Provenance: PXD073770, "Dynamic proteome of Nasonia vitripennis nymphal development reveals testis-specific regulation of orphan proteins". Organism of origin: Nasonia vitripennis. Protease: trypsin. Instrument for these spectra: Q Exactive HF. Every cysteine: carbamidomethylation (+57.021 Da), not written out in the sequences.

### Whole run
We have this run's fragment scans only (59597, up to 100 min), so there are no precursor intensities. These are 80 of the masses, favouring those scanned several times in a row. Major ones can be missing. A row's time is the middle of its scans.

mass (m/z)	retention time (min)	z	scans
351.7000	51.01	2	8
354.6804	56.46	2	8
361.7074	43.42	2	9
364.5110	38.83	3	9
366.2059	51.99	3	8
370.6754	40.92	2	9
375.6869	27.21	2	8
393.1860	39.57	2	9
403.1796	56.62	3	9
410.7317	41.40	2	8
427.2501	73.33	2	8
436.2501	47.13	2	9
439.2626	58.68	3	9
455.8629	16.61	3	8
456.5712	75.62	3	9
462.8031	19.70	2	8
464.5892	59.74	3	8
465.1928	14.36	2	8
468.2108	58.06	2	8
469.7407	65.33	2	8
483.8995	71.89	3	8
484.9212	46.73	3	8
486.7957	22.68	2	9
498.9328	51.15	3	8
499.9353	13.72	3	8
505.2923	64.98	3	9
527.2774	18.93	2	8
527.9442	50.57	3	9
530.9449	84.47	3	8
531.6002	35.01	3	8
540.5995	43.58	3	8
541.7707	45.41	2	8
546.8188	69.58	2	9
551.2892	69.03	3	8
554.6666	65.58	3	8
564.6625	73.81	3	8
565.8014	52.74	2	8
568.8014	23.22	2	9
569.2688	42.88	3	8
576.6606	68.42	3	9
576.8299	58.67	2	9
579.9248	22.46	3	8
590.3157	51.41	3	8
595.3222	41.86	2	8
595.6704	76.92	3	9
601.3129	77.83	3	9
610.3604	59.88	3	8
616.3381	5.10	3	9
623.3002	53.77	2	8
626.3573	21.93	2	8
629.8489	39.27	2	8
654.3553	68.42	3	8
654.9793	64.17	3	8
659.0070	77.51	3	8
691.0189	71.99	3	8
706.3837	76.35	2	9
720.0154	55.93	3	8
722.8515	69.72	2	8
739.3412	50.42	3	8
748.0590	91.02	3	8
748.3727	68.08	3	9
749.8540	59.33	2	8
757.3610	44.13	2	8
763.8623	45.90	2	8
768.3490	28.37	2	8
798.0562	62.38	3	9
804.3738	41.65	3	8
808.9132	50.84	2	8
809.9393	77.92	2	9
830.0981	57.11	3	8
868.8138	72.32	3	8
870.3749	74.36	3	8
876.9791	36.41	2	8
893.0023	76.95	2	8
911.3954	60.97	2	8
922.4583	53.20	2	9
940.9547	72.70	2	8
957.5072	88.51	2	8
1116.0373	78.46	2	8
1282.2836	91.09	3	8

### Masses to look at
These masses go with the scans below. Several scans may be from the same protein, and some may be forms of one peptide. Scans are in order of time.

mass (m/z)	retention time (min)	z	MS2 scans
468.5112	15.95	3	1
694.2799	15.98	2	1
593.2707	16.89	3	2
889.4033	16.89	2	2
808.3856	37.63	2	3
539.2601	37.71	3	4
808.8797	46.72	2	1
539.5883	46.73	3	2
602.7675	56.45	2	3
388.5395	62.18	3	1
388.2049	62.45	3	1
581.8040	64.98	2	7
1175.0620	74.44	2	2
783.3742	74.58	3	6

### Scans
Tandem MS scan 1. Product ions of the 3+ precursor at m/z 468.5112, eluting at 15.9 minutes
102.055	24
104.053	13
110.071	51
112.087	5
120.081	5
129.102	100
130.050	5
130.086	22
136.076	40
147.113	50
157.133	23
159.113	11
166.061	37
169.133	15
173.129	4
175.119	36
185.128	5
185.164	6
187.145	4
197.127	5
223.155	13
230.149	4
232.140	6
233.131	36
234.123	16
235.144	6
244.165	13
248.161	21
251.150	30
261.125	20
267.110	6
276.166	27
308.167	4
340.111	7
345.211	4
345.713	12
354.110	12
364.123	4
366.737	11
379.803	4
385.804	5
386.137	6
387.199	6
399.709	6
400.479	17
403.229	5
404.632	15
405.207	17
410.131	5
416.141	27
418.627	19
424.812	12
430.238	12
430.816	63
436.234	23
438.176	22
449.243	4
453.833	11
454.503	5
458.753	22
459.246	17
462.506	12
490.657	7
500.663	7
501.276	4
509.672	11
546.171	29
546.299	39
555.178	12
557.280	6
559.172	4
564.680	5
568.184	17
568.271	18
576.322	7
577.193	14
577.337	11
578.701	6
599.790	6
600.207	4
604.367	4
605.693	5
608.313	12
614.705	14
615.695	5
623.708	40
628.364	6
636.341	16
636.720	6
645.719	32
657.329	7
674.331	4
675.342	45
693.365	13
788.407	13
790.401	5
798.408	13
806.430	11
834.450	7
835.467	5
Match: IHECEEYETR + a calcium ion in place of two protons (+37.947 Da) (site open)
ID confidence: highly likely
Other candidates: none
Protein: Uncharacterized protein (100118565, A0A7M6UW47)
Peak identities: Imm-E = 102.055; Imm-H = 110.071; Imm-R-NH3 = 112.087; Imm-Y = 136.076; y1 = 175.119; a2 = 223.155; b2 = 251.150; y2 = 276.166; b5++ = 354.110; y3-H2O = 387.199; y3 = 405.207; b6++ = 418.627; y9+++ = 430.816; precursor-H2O+++ = 462.506; b8++ = 564.680; y8-H2O++ = 568.184; y4 = 568.271; y8++ = 577.193; y9-H2O++ = 636.720; y9++ = 645.719

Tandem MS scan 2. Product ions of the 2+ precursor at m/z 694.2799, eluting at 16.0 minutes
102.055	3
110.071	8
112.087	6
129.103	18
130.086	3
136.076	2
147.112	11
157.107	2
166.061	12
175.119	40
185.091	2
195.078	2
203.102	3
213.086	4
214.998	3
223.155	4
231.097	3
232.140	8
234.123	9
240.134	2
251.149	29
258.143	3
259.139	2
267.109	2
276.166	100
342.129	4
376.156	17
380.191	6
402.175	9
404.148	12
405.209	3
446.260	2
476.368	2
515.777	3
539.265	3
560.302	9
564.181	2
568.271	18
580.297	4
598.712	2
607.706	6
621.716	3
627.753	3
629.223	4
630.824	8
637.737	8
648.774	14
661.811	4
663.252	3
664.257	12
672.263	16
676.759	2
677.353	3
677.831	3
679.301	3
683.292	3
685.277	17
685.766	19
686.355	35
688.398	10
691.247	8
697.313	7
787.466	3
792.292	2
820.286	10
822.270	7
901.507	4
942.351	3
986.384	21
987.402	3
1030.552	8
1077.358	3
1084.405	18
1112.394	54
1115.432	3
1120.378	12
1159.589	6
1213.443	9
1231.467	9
Relative to scan 1, this peptide measures about 15.97 Da lighter. Shared peaks include that scan's b2, y1, y2, y3 and y4. Shifted by that mass, divided by the ion's charge: scan 1's y9++ to 637.737.
Match: IHECEEYETR + a sodium ion in place of a proton (+21.982 Da) (site open)
ID confidence: highly likely
Other candidates: none
Protein: Uncharacterized protein (100118565, A0A7M6UW47)
Peak identities: Imm-E = 102.055; Imm-H = 110.071; Imm-R-NH3 = 112.087; Imm-Y = 136.076; y1-H2O = 157.107; y1 = 175.119; int(ET-CO) = 203.102; int(ET-H2O) = 213.086; a2 = 223.155; int(ET) = 231.097; b2 = 251.149; y2-NH3 = 259.139; y2 = 276.166; b3 = 402.175; y3 = 405.209; y4 = 568.271; y9-NH3++ = 629.223; y9++ = 637.737; a5 = 663.252; y5-H2O = 679.301; precursor-H2O++ = 685.277; precursor-NH3++ = 685.766; b5 = 691.247; y5 = 697.313; a6 = 792.292; b6 = 820.286; y7 = 986.384; a8 = 1084.405; b8 = 1112.394; y8-NH3 = 1120.378; b9 = 1213.443

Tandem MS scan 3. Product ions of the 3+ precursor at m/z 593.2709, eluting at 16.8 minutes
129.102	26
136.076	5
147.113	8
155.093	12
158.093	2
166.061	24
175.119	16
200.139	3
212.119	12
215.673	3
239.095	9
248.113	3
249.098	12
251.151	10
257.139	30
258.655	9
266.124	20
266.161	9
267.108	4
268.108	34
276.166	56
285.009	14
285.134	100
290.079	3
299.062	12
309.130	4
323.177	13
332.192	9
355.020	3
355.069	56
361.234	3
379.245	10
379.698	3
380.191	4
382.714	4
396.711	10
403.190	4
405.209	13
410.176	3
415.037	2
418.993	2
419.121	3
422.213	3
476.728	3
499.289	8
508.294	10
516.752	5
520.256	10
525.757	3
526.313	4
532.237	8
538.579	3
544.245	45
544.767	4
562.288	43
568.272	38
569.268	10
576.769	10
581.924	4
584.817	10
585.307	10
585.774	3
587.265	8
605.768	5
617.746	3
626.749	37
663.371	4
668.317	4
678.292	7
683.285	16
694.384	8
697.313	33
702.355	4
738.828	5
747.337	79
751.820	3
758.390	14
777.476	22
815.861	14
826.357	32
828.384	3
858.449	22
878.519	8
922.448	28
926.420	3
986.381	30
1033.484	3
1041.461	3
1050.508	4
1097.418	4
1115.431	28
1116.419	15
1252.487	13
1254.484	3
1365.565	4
Against scan 1, the neutral mass is about 374.28 Da heavier. Recurring here: scan 1's y1, y2, y3 and y4. Shifted by that mass, divided by the ion's charge: that scan's b6++ to 605.768 (b9++ here), b8++ to 751.820 (b11++ here).
Match: FHKIHECEEYETR
ID confidence: almost certain
Other candidates: none
Protein: Uncharacterized protein (100118565, A0A7M6UW47)
Peak identities: Imm-Y = 136.076; y1-NH3 = 158.093; y1 = 175.119; int(HE-H2O) = 249.098; int(IH) = 251.151; a2 = 257.139; int(HK) = 266.161; int(HE) = 267.108; y2 = 276.166; b2 = 285.134; int(EC) = 290.079; b5++ = 332.192; int(HKI) = 379.245; int(IHE) = 380.191; b6++ = 396.711; y3 = 405.209; int(ECE) = 419.121; b7++ = 476.728; b4 = 526.313; b8-H2O++ = 532.237; y12+++ = 544.245; y4 = 568.272; precursor-H2O+++ = 587.265; b9++ = 605.768; y9-H2O++ = 617.746; y9++ = 626.749; b5 = 663.371; b10-H2O++ = 678.292; y10++ = 683.285; y5 = 697.313; y11-NH3++ = 738.828; y11++ = 747.337; b11++ = 751.820; y12++ = 815.861; y6 = 826.357; y7 = 986.381; y8-H2O = 1097.418; y8 = 1115.431; y9 = 1252.487; y10 = 1365.565

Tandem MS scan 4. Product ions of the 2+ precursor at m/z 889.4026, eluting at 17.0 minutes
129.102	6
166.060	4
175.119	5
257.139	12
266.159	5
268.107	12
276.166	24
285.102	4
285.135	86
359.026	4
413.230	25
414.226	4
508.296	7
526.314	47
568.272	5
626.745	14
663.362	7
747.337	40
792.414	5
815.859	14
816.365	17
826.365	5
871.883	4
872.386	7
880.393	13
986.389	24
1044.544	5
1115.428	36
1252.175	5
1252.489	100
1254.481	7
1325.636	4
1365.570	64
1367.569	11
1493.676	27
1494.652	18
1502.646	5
The same neutral mass as scan 3, in a different charge state and at about the same time. Shared peaks include scan 3's y6, y7, y8, y9, y9++, y10, y11++ and y12++.
Match: FHKIHECEEYETR
ID confidence: almost certain
Other candidates: none
Protein: Uncharacterized protein (100118565, A0A7M6UW47)
Peak identities: y1 = 175.119; a2 = 257.139; int(HK) = 266.159; y2 = 276.166; b2 = 285.135; b3 = 413.230; b4 = 526.314; y4 = 568.272; y9++ = 626.745; y11++ = 747.337; b6 = 792.414; y12++ = 815.859; y12++ iso1 = 816.365; y6 = 826.365; precursor-H2O++ = 880.393; y7 = 986.389; y8 = 1115.428; y9 = 1252.489; y10 = 1365.570; y11 = 1493.676; b11 = 1502.646

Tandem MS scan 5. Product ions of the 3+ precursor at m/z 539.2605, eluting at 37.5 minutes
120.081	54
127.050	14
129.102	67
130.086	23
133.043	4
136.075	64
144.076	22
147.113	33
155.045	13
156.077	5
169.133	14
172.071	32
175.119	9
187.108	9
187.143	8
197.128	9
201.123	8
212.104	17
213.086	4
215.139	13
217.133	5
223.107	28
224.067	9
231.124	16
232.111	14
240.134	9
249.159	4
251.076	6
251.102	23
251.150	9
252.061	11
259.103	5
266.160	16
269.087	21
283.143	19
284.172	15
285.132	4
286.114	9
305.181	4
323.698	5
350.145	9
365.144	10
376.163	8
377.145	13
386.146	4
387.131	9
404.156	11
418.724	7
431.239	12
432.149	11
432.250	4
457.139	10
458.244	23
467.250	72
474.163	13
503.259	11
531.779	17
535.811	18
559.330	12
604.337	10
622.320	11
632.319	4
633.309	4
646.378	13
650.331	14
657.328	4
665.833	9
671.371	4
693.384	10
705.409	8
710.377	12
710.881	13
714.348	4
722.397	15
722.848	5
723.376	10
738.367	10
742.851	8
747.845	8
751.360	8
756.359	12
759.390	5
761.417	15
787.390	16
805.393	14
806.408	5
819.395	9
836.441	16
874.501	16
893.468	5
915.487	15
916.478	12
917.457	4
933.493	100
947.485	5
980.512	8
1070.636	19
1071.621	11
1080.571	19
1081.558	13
Match: NGNSYFPNYKFHK
ID confidence: almost certain
Other candidates: none
Protein: Uncharacterized protein (100118565, A0A7M6UW47)
Peak identities: Imm-F = 120.081; y1-H2O = 129.102; y1-NH3 = 130.086; Imm-Y = 136.075; a2 = 144.076; y1 = 147.113; b2-NH3 = 155.045; b2 = 172.071; int(PN) = 212.104; int(SY-CO) = 223.107; int(SY) = 251.102; int(GNS) = 259.103; y2-H2O = 266.160; b3-NH3 = 269.087; y2 = 284.172; int(FH) = 285.132; b3 = 286.114; int(NSY) = 365.144; y6++ = 418.724; y3 = 431.239; y7++ = 467.250; int(PNYK) = 503.259; y4 = 559.330; y9++ = 622.320; int(PNYKF) = 650.331; y10++ = 665.833; y11-NH3++ = 714.348; y5 = 722.397; y11++ = 722.848; y12-NH3++ = 742.851; y12++ = 751.360; int(PNYKFH) = 787.390; y6 = 836.441; y7 = 933.493; y8 = 1080.571

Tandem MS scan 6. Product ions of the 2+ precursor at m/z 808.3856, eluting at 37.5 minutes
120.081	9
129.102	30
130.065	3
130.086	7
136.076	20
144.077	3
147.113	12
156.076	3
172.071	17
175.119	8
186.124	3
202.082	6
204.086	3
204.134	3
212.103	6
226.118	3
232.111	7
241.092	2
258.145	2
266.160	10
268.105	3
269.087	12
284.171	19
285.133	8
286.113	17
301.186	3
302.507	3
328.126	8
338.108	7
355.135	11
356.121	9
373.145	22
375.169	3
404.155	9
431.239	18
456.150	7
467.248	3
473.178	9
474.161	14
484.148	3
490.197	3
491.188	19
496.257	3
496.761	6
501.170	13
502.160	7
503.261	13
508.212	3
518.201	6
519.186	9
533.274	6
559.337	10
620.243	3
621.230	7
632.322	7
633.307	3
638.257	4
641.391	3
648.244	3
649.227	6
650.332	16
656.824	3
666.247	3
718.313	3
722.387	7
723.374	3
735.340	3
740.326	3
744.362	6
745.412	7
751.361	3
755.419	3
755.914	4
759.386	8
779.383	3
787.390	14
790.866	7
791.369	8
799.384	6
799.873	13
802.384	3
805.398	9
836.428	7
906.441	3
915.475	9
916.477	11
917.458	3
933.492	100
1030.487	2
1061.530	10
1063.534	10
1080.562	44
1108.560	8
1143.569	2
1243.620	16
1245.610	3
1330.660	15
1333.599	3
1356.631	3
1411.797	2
Same neutral mass as scan 5, at another charge and at about the same time. Recurring here: scan 5's y3, y4, y5, y6, y7, y7++, y8 and y12++.
Match: NGNSYFPNYKFHK
ID confidence: almost certain
Other candidates: none
Protein: Uncharacterized protein (100118565, A0A7M6UW47)
Peak identities: Imm-F = 120.081; y1-H2O = 129.102; y1-NH3 = 130.086; Imm-Y = 136.076; a2 = 144.077; y1 = 147.113; b2 = 172.071; int(NS) = 202.082; int(PN) = 212.103; y2-H2O = 266.160; b3-H2O = 268.105; b3-NH3 = 269.087; y2 = 284.171; int(FH) = 285.133; b3 = 286.113; b4-H2O = 355.135; b4-NH3 = 356.121; b4 = 373.145; int(PNY) = 375.169; y3 = 431.239; y7++ = 467.248; int(PNYK) = 503.261; b5-H2O = 518.201; b5-NH3 = 519.186; y4 = 559.337; int(PNYKF) = 650.332; y10-H2O++ = 656.824; b6-NH3 = 666.247; y5 = 722.387; b12++ = 735.340; y12++ = 751.361; int(PNYKFH) = 787.390; precursor-H2O++ = 799.384; precursor-NH3++ = 799.873; y6 = 836.428; y7-NH3 = 916.477; y7 = 933.492; y8-NH3 = 1063.534; y8 = 1080.562; y9 = 1243.620; y10 = 1330.660

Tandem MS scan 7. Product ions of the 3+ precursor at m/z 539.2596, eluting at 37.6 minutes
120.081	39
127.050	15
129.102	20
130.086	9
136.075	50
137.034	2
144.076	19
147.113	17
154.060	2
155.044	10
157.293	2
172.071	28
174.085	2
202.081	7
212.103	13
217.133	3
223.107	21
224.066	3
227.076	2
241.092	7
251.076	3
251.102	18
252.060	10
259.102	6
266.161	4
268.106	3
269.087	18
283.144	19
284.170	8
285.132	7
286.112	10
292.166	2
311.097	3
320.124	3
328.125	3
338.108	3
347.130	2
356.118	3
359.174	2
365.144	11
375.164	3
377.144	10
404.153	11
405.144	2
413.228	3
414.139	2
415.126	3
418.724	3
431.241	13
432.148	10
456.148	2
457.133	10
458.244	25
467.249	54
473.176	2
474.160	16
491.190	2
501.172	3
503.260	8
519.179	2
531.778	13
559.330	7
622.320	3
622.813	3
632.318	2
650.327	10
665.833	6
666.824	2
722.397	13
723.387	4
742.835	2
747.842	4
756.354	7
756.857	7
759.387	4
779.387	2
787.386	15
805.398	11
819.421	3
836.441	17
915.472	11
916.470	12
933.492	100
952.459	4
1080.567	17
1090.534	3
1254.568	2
The same neutral mass as scan 6, in a different charge state and at about the same time. The peaks in common include scan 6's y2, y3, y4, y5, y6, y7, y7++ and y8.
Match: NGNSYFPNYKFHK
ID confidence: almost certain
Other candidates: none
Protein: Uncharacterized protein (100118565, A0A7M6UW47)
Peak identities: Imm-F = 120.081; y1-H2O = 129.102; y1-NH3 = 130.086; Imm-Y = 136.075; a2 = 144.076; y1 = 147.113; b2-H2O = 154.060; b2-NH3 = 155.044; b2 = 172.071; int(NS-CO) = 174.085; int(NS) = 202.081; int(PN) = 212.103; int(SY-CO) = 223.107; int(GNS-H2O) = 241.092; int(SY) = 251.102; int(GNS) = 259.102; y2-H2O = 266.161; b3-H2O = 268.106; b3-NH3 = 269.087; y2 = 284.170; int(FH) = 285.132; b3 = 286.112; int(YK) = 292.166; b4-NH3 = 356.118; int(NSY) = 365.144; int(PNY) = 375.164; y3-H2O = 413.228; y6++ = 418.724; y3 = 431.241; y7++ = 467.249; int(PNYK) = 503.260; b5-NH3 = 519.179; y4 = 559.330; y9++ = 622.320; int(PNYKF) = 650.327; y10++ = 665.833; y5 = 722.397; int(PNYKFH) = 787.386; y6-NH3 = 819.421; y6 = 836.441; y7-NH3 = 916.470; y7 = 933.492; y8 = 1080.567

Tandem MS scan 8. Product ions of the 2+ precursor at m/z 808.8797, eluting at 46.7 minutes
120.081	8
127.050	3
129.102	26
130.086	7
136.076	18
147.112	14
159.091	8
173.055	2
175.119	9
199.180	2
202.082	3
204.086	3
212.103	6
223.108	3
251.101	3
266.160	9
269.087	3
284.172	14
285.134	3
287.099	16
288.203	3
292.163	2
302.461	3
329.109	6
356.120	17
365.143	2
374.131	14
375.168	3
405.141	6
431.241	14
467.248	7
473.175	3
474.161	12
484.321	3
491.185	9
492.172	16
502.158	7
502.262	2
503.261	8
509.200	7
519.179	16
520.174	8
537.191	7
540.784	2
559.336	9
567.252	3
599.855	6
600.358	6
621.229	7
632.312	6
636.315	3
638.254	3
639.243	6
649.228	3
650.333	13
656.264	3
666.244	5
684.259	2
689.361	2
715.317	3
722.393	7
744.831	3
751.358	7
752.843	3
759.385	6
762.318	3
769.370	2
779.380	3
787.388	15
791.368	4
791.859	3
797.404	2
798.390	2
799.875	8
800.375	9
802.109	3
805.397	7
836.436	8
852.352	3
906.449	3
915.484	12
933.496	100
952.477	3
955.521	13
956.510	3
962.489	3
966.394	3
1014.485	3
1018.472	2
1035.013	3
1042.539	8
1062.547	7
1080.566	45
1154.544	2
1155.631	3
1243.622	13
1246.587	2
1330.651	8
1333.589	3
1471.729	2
Relative to scan 5, this peptide measures about 0.99 Da heavier. Shared peaks include scan 5's y3, y4, y5, y6, y7, y7++, y8 and y12++. Moved by the same mass: scan 5's b2 to 173.055, b3 to 287.099.
Match: N[Deamidated]GNSYFPNYKFHK
ID confidence: almost certain
Other candidates: none
Protein: Uncharacterized protein (100118565, A0A7M6UW47)
Peak identities: Imm-F = 120.081; y1-H2O = 129.102; y1-NH3 = 130.086; Imm-Y = 136.076; y1 = 147.112; b2 = 173.055; int(NS) = 202.082; int(PN) = 212.103; int(SY-CO) = 223.108; int(SY) = 251.101; y2-H2O = 266.160; b3-H2O = 269.087; y2 = 284.172; int(FH) = 285.134; b3 = 287.099; int(YK) = 292.163; b4-H2O = 356.120; int(NSY) = 365.143; b4 = 374.131; int(PNY) = 375.168; y3 = 431.241; y7++ = 467.248; int(PNYK) = 503.261; a5 = 509.200; b5-H2O = 519.179; b5-NH3 = 520.174; b5 = 537.191; y8++ = 540.784; y4 = 559.336; int(PNYKF) = 650.333; a6 = 656.264; b6-H2O = 666.244; b6 = 684.259; y5 = 722.393; y12++ = 751.358; int(PNYKFH) = 787.388; precursor-H2O++ = 799.875; precursor-NH3++ = 800.375; y6 = 836.436; y7 = 933.496; y8 = 1080.566; y9 = 1243.622; y10 = 1330.651; b11 = 1333.589

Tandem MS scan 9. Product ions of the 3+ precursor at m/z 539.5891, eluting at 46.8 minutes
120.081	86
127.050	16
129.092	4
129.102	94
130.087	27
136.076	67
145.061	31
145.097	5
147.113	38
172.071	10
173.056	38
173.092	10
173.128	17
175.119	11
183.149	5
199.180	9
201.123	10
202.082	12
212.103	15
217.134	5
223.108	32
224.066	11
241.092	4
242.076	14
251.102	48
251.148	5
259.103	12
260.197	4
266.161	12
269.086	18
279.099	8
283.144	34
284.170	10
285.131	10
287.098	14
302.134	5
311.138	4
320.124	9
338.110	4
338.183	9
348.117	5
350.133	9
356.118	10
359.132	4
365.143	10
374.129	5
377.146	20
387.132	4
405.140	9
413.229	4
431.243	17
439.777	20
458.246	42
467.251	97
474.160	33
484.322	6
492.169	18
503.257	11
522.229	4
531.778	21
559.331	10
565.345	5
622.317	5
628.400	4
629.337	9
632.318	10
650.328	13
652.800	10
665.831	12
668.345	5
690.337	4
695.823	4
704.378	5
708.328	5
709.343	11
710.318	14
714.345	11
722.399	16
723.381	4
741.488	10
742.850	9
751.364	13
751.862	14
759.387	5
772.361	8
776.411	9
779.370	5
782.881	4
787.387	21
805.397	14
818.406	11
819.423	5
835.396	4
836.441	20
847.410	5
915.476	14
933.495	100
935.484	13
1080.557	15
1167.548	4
The same neutral mass as scan 8, in a different charge state and at about the same time. The peaks in common include scan 8's y3, y4, y5, y6, y7, y7++, y8 and y12++.
Match: N[Deamidated]GNSYFPNYKFHK
ID confidence: highly likely
Other candidates: NGN[Deamidated]SYFPNYKFHK, less likely
Protein: Uncharacterized protein (100118565, A0A7M6UW47)
Peak identities under the best match: Imm-F = 120.081; y1-H2O = 129.102; y1-NH3 = 130.087; Imm-Y = 136.076; a2 = 145.061; y1 = 147.113; int(GN) = 172.071; b2 = 173.056; int(NS) = 202.082; int(PN) = 212.103; int(SY-CO) = 223.108; int(SY) = 251.102; a3 = 259.103; y2-H2O = 266.161; b3-H2O = 269.086; int(YF-CO) = 283.144; y2 = 284.170; b3 = 287.098; int(YF) = 311.138; b4-H2O = 356.118; int(NSY) = 365.143; b4 = 374.129; y3-H2O = 413.229; y3 = 431.243; y7++ = 467.251; y4 = 559.331; y9++ = 622.317; int(PNYKF) = 650.328; y10++ = 665.831; y11-NH3++ = 714.345; y5 = 722.399; y12-NH3++ = 742.850; y12++ = 751.364; y12++ iso1 = 751.862; int(PNYKFH) = 787.387; y6-NH3 = 819.423; y6 = 836.441; y7 = 933.495; y8 = 1080.557

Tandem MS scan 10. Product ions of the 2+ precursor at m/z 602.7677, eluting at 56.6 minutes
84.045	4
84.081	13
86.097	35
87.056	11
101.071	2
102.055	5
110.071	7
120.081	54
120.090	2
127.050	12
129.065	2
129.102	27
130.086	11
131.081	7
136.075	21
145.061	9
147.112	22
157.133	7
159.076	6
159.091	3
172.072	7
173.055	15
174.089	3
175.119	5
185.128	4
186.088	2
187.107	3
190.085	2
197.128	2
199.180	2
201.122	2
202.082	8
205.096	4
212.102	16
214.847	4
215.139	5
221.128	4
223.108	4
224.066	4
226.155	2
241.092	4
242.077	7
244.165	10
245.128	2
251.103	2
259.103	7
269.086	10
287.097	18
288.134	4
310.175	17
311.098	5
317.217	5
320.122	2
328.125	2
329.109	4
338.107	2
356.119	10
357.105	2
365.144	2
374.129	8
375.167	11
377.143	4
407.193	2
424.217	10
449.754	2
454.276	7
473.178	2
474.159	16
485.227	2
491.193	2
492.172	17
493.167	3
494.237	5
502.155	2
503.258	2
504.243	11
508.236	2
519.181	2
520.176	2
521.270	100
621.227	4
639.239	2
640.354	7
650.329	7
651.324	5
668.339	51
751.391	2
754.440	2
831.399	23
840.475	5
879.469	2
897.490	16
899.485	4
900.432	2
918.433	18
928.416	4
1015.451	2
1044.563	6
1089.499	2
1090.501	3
Against scan 8, the neutral mass is about 412.22 Da lighter. Recurring here: that scan's b2, b3, b4 and y1. Moved by the same mass: that scan's y5 to 310.175 (y2 here), y6 to 424.217 (y3 here), y7 to 521.270 (y4 here), y8 to 668.339 (y5 here), y9 to 831.399 (y6 here).
Match: N[Deamidated]GNSYFPNYK
ID confidence: almost certain
Other candidates: none
Protein: Uncharacterized protein (100118565, A0A7M6UW47)
Peak identities: Imm-K-NH3 = 84.081; Imm-N = 87.056; Imm-F = 120.081; y1-H2O = 129.102; y1-NH3 = 130.086; Imm-Y = 136.075; a2 = 145.061; y1 = 147.112; int(GN) = 172.072; b2 = 173.055; int(NS-CO) = 174.089; int(NS) = 202.082; int(PN) = 212.102; int(SY-CO) = 223.108; int(FP) = 245.128; int(SY) = 251.103; a3 = 259.103; b3-H2O = 269.086; b3 = 287.097; y2 = 310.175; b4-H2O = 356.119; b4-NH3 = 357.105; int(NSY) = 365.144; b4 = 374.129; int(PNY) = 375.167; y3-NH3 = 407.193; y3 = 424.217; y4-H2O = 503.258; y4-NH3 = 504.243; b5-H2O = 519.181; y4 = 521.270; y5 = 668.339; y6 = 831.399; y7 = 918.433; y8-NH3 = 1015.451; y9 = 1089.499

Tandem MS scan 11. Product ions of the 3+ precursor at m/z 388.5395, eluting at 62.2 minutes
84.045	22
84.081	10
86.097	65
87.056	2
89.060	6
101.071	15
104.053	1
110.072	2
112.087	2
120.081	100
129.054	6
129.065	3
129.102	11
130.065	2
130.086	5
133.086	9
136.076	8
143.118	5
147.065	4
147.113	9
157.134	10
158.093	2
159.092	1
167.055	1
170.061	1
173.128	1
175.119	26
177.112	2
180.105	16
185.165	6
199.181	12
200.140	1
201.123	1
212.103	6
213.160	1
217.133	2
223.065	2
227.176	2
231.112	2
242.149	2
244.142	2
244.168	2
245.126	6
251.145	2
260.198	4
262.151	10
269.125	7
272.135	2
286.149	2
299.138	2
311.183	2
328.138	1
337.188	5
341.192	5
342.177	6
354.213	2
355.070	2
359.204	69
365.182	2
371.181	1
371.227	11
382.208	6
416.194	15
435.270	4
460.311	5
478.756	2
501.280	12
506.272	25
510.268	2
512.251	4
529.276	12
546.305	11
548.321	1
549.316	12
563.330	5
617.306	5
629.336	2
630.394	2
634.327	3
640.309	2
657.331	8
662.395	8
Match: FPNGLQFPSR at M+1
ID confidence: almost certain
Other candidates: none
Protein: Uncharacterized protein (100118565, A0A7M6UW47)
Peak identities: Imm-Q-NH3 = 84.045; Imm-L/I = 86.097; Imm-N = 87.056; Imm-Q = 101.071; Imm-R-NH3 = 112.087; Imm-F = 120.081; y1-NH3 = 158.093; y1 = 175.119; y3++ = 180.105; int(PN) = 212.103; a2 = 217.133; int(LQ) = 242.149; y2-H2O = 244.142; b2 = 245.126; y2 = 262.151; int(PNG) = 269.125; y3-H2O = 341.192; y3-NH3 = 342.177; y3 = 359.204; int(PNGL) = 382.208; b4 = 416.194; a5 = 501.280; y4 = 506.272; int(PNGLQ) = 510.268; b5-NH3 = 512.251; b5 = 529.276; y5-NH3 = 617.306; a6 = 629.336; y5 = 634.327; b6-NH3 = 640.309; b6 = 657.331

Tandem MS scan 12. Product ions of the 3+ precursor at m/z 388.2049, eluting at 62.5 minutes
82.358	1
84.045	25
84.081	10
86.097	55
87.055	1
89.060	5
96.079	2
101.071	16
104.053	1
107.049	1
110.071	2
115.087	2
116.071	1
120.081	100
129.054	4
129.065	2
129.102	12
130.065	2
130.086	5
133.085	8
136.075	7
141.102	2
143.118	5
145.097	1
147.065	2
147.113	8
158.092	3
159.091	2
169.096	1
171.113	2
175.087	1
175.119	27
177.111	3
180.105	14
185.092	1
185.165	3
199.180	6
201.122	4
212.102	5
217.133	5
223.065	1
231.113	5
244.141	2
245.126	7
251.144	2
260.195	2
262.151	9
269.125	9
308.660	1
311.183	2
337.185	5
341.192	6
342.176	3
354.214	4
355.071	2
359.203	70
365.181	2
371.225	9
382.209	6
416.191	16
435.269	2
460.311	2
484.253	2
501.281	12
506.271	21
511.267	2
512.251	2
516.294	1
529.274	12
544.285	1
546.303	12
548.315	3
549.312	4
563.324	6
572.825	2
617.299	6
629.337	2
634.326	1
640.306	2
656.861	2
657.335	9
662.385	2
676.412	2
Match: FPNGLQFPSR
ID confidence: almost certain
Other candidates: none
Protein: Uncharacterized protein (100118565, A0A7M6UW47)
Peak identities: Imm-Q-NH3 = 84.045; Imm-L/I = 86.097; Imm-N = 87.055; Imm-Q = 101.071; Imm-F = 120.081; int(GL-CO) = 143.118; y1-NH3 = 158.092; int(GL) = 171.113; y1 = 175.119; y3++ = 180.105; int(PS) = 185.092; int(PN) = 212.102; a2 = 217.133; y2-H2O = 244.141; b2 = 245.126; y2 = 262.151; int(PNG) = 269.125; y5-H2O++ = 308.660; y3-H2O = 341.192; y3-NH3 = 342.176; y3 = 359.203; int(PNGL) = 382.209; b4 = 416.191; a5 = 501.281; y4 = 506.271; b5-H2O = 511.267; b5-NH3 = 512.251; b5 = 529.274; y5-NH3 = 617.299; a6 = 629.337; y5 = 634.326; b6-NH3 = 640.306; b6 = 657.335

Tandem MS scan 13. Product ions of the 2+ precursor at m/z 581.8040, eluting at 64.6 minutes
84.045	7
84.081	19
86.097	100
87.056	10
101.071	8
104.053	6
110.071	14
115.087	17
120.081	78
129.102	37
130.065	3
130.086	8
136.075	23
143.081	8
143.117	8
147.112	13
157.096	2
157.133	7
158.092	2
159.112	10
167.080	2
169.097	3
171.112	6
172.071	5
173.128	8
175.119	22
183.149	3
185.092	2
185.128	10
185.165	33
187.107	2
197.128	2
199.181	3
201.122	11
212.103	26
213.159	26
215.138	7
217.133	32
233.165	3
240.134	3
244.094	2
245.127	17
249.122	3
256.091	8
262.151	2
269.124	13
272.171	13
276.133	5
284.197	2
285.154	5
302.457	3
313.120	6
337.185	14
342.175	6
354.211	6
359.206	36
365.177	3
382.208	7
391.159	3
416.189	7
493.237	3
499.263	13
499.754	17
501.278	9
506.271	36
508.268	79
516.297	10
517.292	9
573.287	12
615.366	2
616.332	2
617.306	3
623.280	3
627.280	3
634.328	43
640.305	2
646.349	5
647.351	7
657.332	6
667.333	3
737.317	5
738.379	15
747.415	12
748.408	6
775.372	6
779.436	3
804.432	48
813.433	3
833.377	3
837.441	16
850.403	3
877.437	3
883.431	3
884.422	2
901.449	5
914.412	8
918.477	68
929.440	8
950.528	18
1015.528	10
Same neutral mass as scan 12, in a different charge state, but 2 min later. Shared peaks include that scan's b2, b4, b6, y1, y2, y3, y4 and y5.
Match: FPNGLQFPSR
ID confidence: almost certain
Other candidates: none
Protein: Uncharacterized protein (100118565, A0A7M6UW47)
Peak identities: Imm-Q-NH3 = 84.045; Imm-L/I = 86.097; Imm-N = 87.056; Imm-Q = 101.071; Imm-F = 120.081; int(GL-CO) = 143.117; int(PS-CO) = 157.096; y1-NH3 = 158.092; int(PS-H2O) = 167.080; int(GL) = 171.112; int(NG) = 172.071; y1 = 175.119; int(PS) = 185.092; int(PN) = 212.103; a2 = 217.133; b2 = 245.127; y2 = 262.151; int(PNG) = 269.124; int(QF) = 276.133; int(NGL) = 285.154; y3-NH3 = 342.175; y3 = 359.206; int(PNGL) = 382.208; b4 = 416.189; y9-H2O++ = 499.263; y9-NH3++ = 499.754; y4 = 506.271; y9++ = 508.268; precursor-NH3++ = 573.287; y5-NH3 = 617.306; y5 = 634.328; b6-NH3 = 640.305; b6 = 657.332; y6 = 747.415; y7 = 804.432; b8-H2O = 883.431; b8-NH3 = 884.422; b8 = 901.449; y8 = 918.477; y9 = 1015.528

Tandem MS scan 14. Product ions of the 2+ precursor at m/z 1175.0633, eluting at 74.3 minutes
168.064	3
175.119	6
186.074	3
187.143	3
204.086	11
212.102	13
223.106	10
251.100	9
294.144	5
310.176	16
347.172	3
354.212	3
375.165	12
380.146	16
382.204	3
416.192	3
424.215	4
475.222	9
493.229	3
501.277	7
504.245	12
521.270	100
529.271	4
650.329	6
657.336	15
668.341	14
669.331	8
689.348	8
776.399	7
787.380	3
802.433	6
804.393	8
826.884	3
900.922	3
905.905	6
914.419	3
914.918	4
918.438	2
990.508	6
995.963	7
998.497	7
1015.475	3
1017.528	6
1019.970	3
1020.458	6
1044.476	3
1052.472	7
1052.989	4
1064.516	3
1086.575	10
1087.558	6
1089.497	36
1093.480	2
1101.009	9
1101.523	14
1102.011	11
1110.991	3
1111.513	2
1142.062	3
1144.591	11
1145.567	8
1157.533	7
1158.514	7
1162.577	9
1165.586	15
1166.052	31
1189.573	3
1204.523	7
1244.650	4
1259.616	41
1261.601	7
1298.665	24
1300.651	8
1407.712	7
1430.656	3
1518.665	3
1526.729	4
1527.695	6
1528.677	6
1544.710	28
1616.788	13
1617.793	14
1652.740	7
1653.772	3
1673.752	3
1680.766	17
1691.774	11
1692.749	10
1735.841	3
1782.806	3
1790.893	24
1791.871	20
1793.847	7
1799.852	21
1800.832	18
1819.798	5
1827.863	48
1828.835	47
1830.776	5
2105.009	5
Match: FPNGLQFPSRN[Deamidated]GNSYFPNYK at M+1
ID confidence: highly likely
Other candidates: none
Protein: Uncharacterized protein (100118565, A0A7M6UW47)
Peak identities: int(PN) = 212.102; int(SY-CO) = 223.106; int(SY) = 251.100; y2 = 310.176; int(PNY) = 375.165; int(PNGL) = 382.204; b4 = 416.192; y3 = 424.215; a5 = 501.277; y4-NH3 = 504.245; y4 = 521.270; b5 = 529.271; b6 = 657.336; y5 = 668.341; b7-NH3 = 787.380; b7 = 804.393; b16-NH3++ = 905.905; b16++ = 914.419; b16++ iso1 = 914.918; y7 = 918.438; b18++ = 1019.970; y9 = 1089.497; y19++ = 1101.009; b19++ = 1101.523; b10 = 1144.591; precursor-NH3++ = 1166.052; y10 = 1204.523; b11 = 1259.616; b13 = 1430.656; y13-H2O = 1526.729; y13-NH3 = 1527.695; y13 = 1544.710; y14-H2O = 1673.752; b15 = 1680.766; y14 = 1691.774; a16 = 1799.852; b16 = 1827.863

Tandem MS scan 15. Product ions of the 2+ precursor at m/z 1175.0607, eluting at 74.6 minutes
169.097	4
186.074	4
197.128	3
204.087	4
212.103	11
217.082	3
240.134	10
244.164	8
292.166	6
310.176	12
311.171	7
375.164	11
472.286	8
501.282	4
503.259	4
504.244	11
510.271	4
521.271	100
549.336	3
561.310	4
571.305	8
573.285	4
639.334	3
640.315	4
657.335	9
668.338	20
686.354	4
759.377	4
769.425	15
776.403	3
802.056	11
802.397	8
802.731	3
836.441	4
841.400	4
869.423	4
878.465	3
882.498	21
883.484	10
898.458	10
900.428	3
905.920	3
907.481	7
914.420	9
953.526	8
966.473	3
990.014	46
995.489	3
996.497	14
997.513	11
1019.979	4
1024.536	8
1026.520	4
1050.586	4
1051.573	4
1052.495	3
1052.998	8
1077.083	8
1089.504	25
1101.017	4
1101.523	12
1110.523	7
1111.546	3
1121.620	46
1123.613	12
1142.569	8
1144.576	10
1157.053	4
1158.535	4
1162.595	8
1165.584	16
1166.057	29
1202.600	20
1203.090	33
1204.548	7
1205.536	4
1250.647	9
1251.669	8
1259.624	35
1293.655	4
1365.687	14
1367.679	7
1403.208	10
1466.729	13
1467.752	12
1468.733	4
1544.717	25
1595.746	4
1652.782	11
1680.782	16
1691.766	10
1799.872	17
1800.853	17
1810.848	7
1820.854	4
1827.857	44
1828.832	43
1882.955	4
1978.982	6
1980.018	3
Match: FPNGLQFPSRN[Deamidated]GNSYFPNYK at M+1
ID confidence: highly likely
Other candidates: none
Protein: Uncharacterized protein (100118565, A0A7M6UW47)
Peak identities: y2-H2O = 292.166; y2 = 310.176; int(PNY) = 375.164; y4-H2O = 503.259; y4-NH3 = 504.244; int(PNGLQ) = 510.271; y4 = 521.271; b6-H2O = 639.334; b6-NH3 = 640.315; b6 = 657.335; y5 = 668.338; y7-H2O = 900.428; b16-NH3++ = 905.920; b16++ = 914.420; y17++ = 995.489; b18++ = 1019.979; y18++ = 1052.495; y18++ iso1 = 1052.998; y9 = 1089.504; y19++ = 1101.017; b19++ = 1101.523; b10 = 1144.576; precursor-NH3++ = 1166.057; y10 = 1204.548; b11 = 1259.624; y13 = 1544.717; a15 = 1652.782; b15 = 1680.782; y14 = 1691.766; b16-NH3 = 1810.848; b16 = 1827.857

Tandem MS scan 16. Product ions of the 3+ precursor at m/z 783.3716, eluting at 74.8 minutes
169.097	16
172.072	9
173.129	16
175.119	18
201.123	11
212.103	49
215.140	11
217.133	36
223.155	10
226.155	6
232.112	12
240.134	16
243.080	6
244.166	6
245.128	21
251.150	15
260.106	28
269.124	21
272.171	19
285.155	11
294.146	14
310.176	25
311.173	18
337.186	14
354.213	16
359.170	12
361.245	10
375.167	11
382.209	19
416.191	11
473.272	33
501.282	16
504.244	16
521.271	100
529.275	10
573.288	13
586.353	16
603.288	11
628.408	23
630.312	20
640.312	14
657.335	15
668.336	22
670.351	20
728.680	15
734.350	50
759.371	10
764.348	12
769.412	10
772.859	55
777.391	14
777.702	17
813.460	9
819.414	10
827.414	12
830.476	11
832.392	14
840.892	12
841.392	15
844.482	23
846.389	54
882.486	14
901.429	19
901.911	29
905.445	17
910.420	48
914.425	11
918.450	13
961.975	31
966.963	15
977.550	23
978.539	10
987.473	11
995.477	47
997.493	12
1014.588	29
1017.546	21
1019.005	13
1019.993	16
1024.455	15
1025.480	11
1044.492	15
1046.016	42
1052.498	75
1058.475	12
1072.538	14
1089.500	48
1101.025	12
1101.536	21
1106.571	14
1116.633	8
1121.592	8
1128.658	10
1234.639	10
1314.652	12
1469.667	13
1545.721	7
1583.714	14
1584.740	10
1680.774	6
Relative to scan 10, the neutral mass is about 1143.57 Da heavier. Recurring here: scan 10's y2, y4, y5 and y9.
Match: FPNGLQFPSRN[Deamidated]GNSYFPNYK
ID confidence: highly likely
Other candidates: none
Protein: Uncharacterized protein (100118565, A0A7M6UW47)
Peak identities: int(NG) = 172.072; int(PN) = 212.103; a2 = 217.133; b2 = 245.128; int(PNG) = 269.124; int(NGL) = 285.155; y2 = 310.176; b3 = 359.170; int(PNY) = 375.167; int(PNGL) = 382.209; b4 = 416.191; a5 = 501.282; y4-NH3 = 504.244; y4 = 521.271; b5 = 529.275; b11++ = 630.312; b6-NH3 = 640.312; b6 = 657.335; y5 = 668.336; y19+++ = 734.350; y13-NH3++ = 764.348; y13++ = 772.859; precursor-NH3+++ = 777.702; b15++ = 840.892; b15++ iso1 = 841.392; y14++ = 846.389; y15-NH3++ = 901.911; y15++ = 910.420; b16++ = 914.425; y16++ = 966.963; y17++ = 995.477; y18++ = 1052.498; y9 = 1089.500; y19++ = 1101.025; y19++ iso1 = 1101.536; b15 = 1680.774

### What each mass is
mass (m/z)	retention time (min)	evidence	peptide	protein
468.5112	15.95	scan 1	IHECEEYETR + a calcium ion in place of two protons (+37.947 Da) (site open)	Uncharacterized protein (A0A7M6UW47)
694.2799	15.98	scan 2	IHECEEYETR, carrying a sodium ion in place of a proton (+21.982 Da) at an undetermined site	Uncharacterized protein (A0A7M6UW47)
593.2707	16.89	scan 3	FHKIHECEEYETR	Uncharacterized protein (A0A7M6UW47)
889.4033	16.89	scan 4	FHKIHECEEYETR	Uncharacterized protein (A0A7M6UW47)
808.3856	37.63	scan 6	NGNSYFPNYKFHK	Uncharacterized protein (A0A7M6UW47)
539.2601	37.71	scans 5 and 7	NGNSYFPNYKFHK	Uncharacterized protein (A0A7M6UW47)
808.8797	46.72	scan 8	N[Deamidated]GNSYFPNYKFHK	Uncharacterized protein (A0A7M6UW47)
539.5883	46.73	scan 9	N[Deamidated]GNSYFPNYKFHK (site uncertain)	Uncharacterized protein (A0A7M6UW47)
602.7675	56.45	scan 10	N[Deamidated]GNSYFPNYK	Uncharacterized protein (A0A7M6UW47)
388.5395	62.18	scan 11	FPNGLQFPSR at M+1	Uncharacterized protein (A0A7M6UW47)
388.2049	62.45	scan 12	FPNGLQFPSR	Uncharacterized protein (A0A7M6UW47)
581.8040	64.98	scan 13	FPNGLQFPSR	Uncharacterized protein (A0A7M6UW47)
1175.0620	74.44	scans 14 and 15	FPNGLQFPSRN[Deamidated]GNSYFPNYK at M+1	Uncharacterized protein (A0A7M6UW47)
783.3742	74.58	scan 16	FPNGLQFPSRN[Deamidated]GNSYFPNYK	Uncharacterized protein (A0A7M6UW47)

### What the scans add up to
- Scans 1, 2, 3, 4, 5, 6, 7, 8, 9, 10, 11, 12, 13, 14, 15 and 16: 6 peptides of Uncharacterized protein (100118565, A0A7M6UW47). These scans cover residues 301-333 of its 683 residues.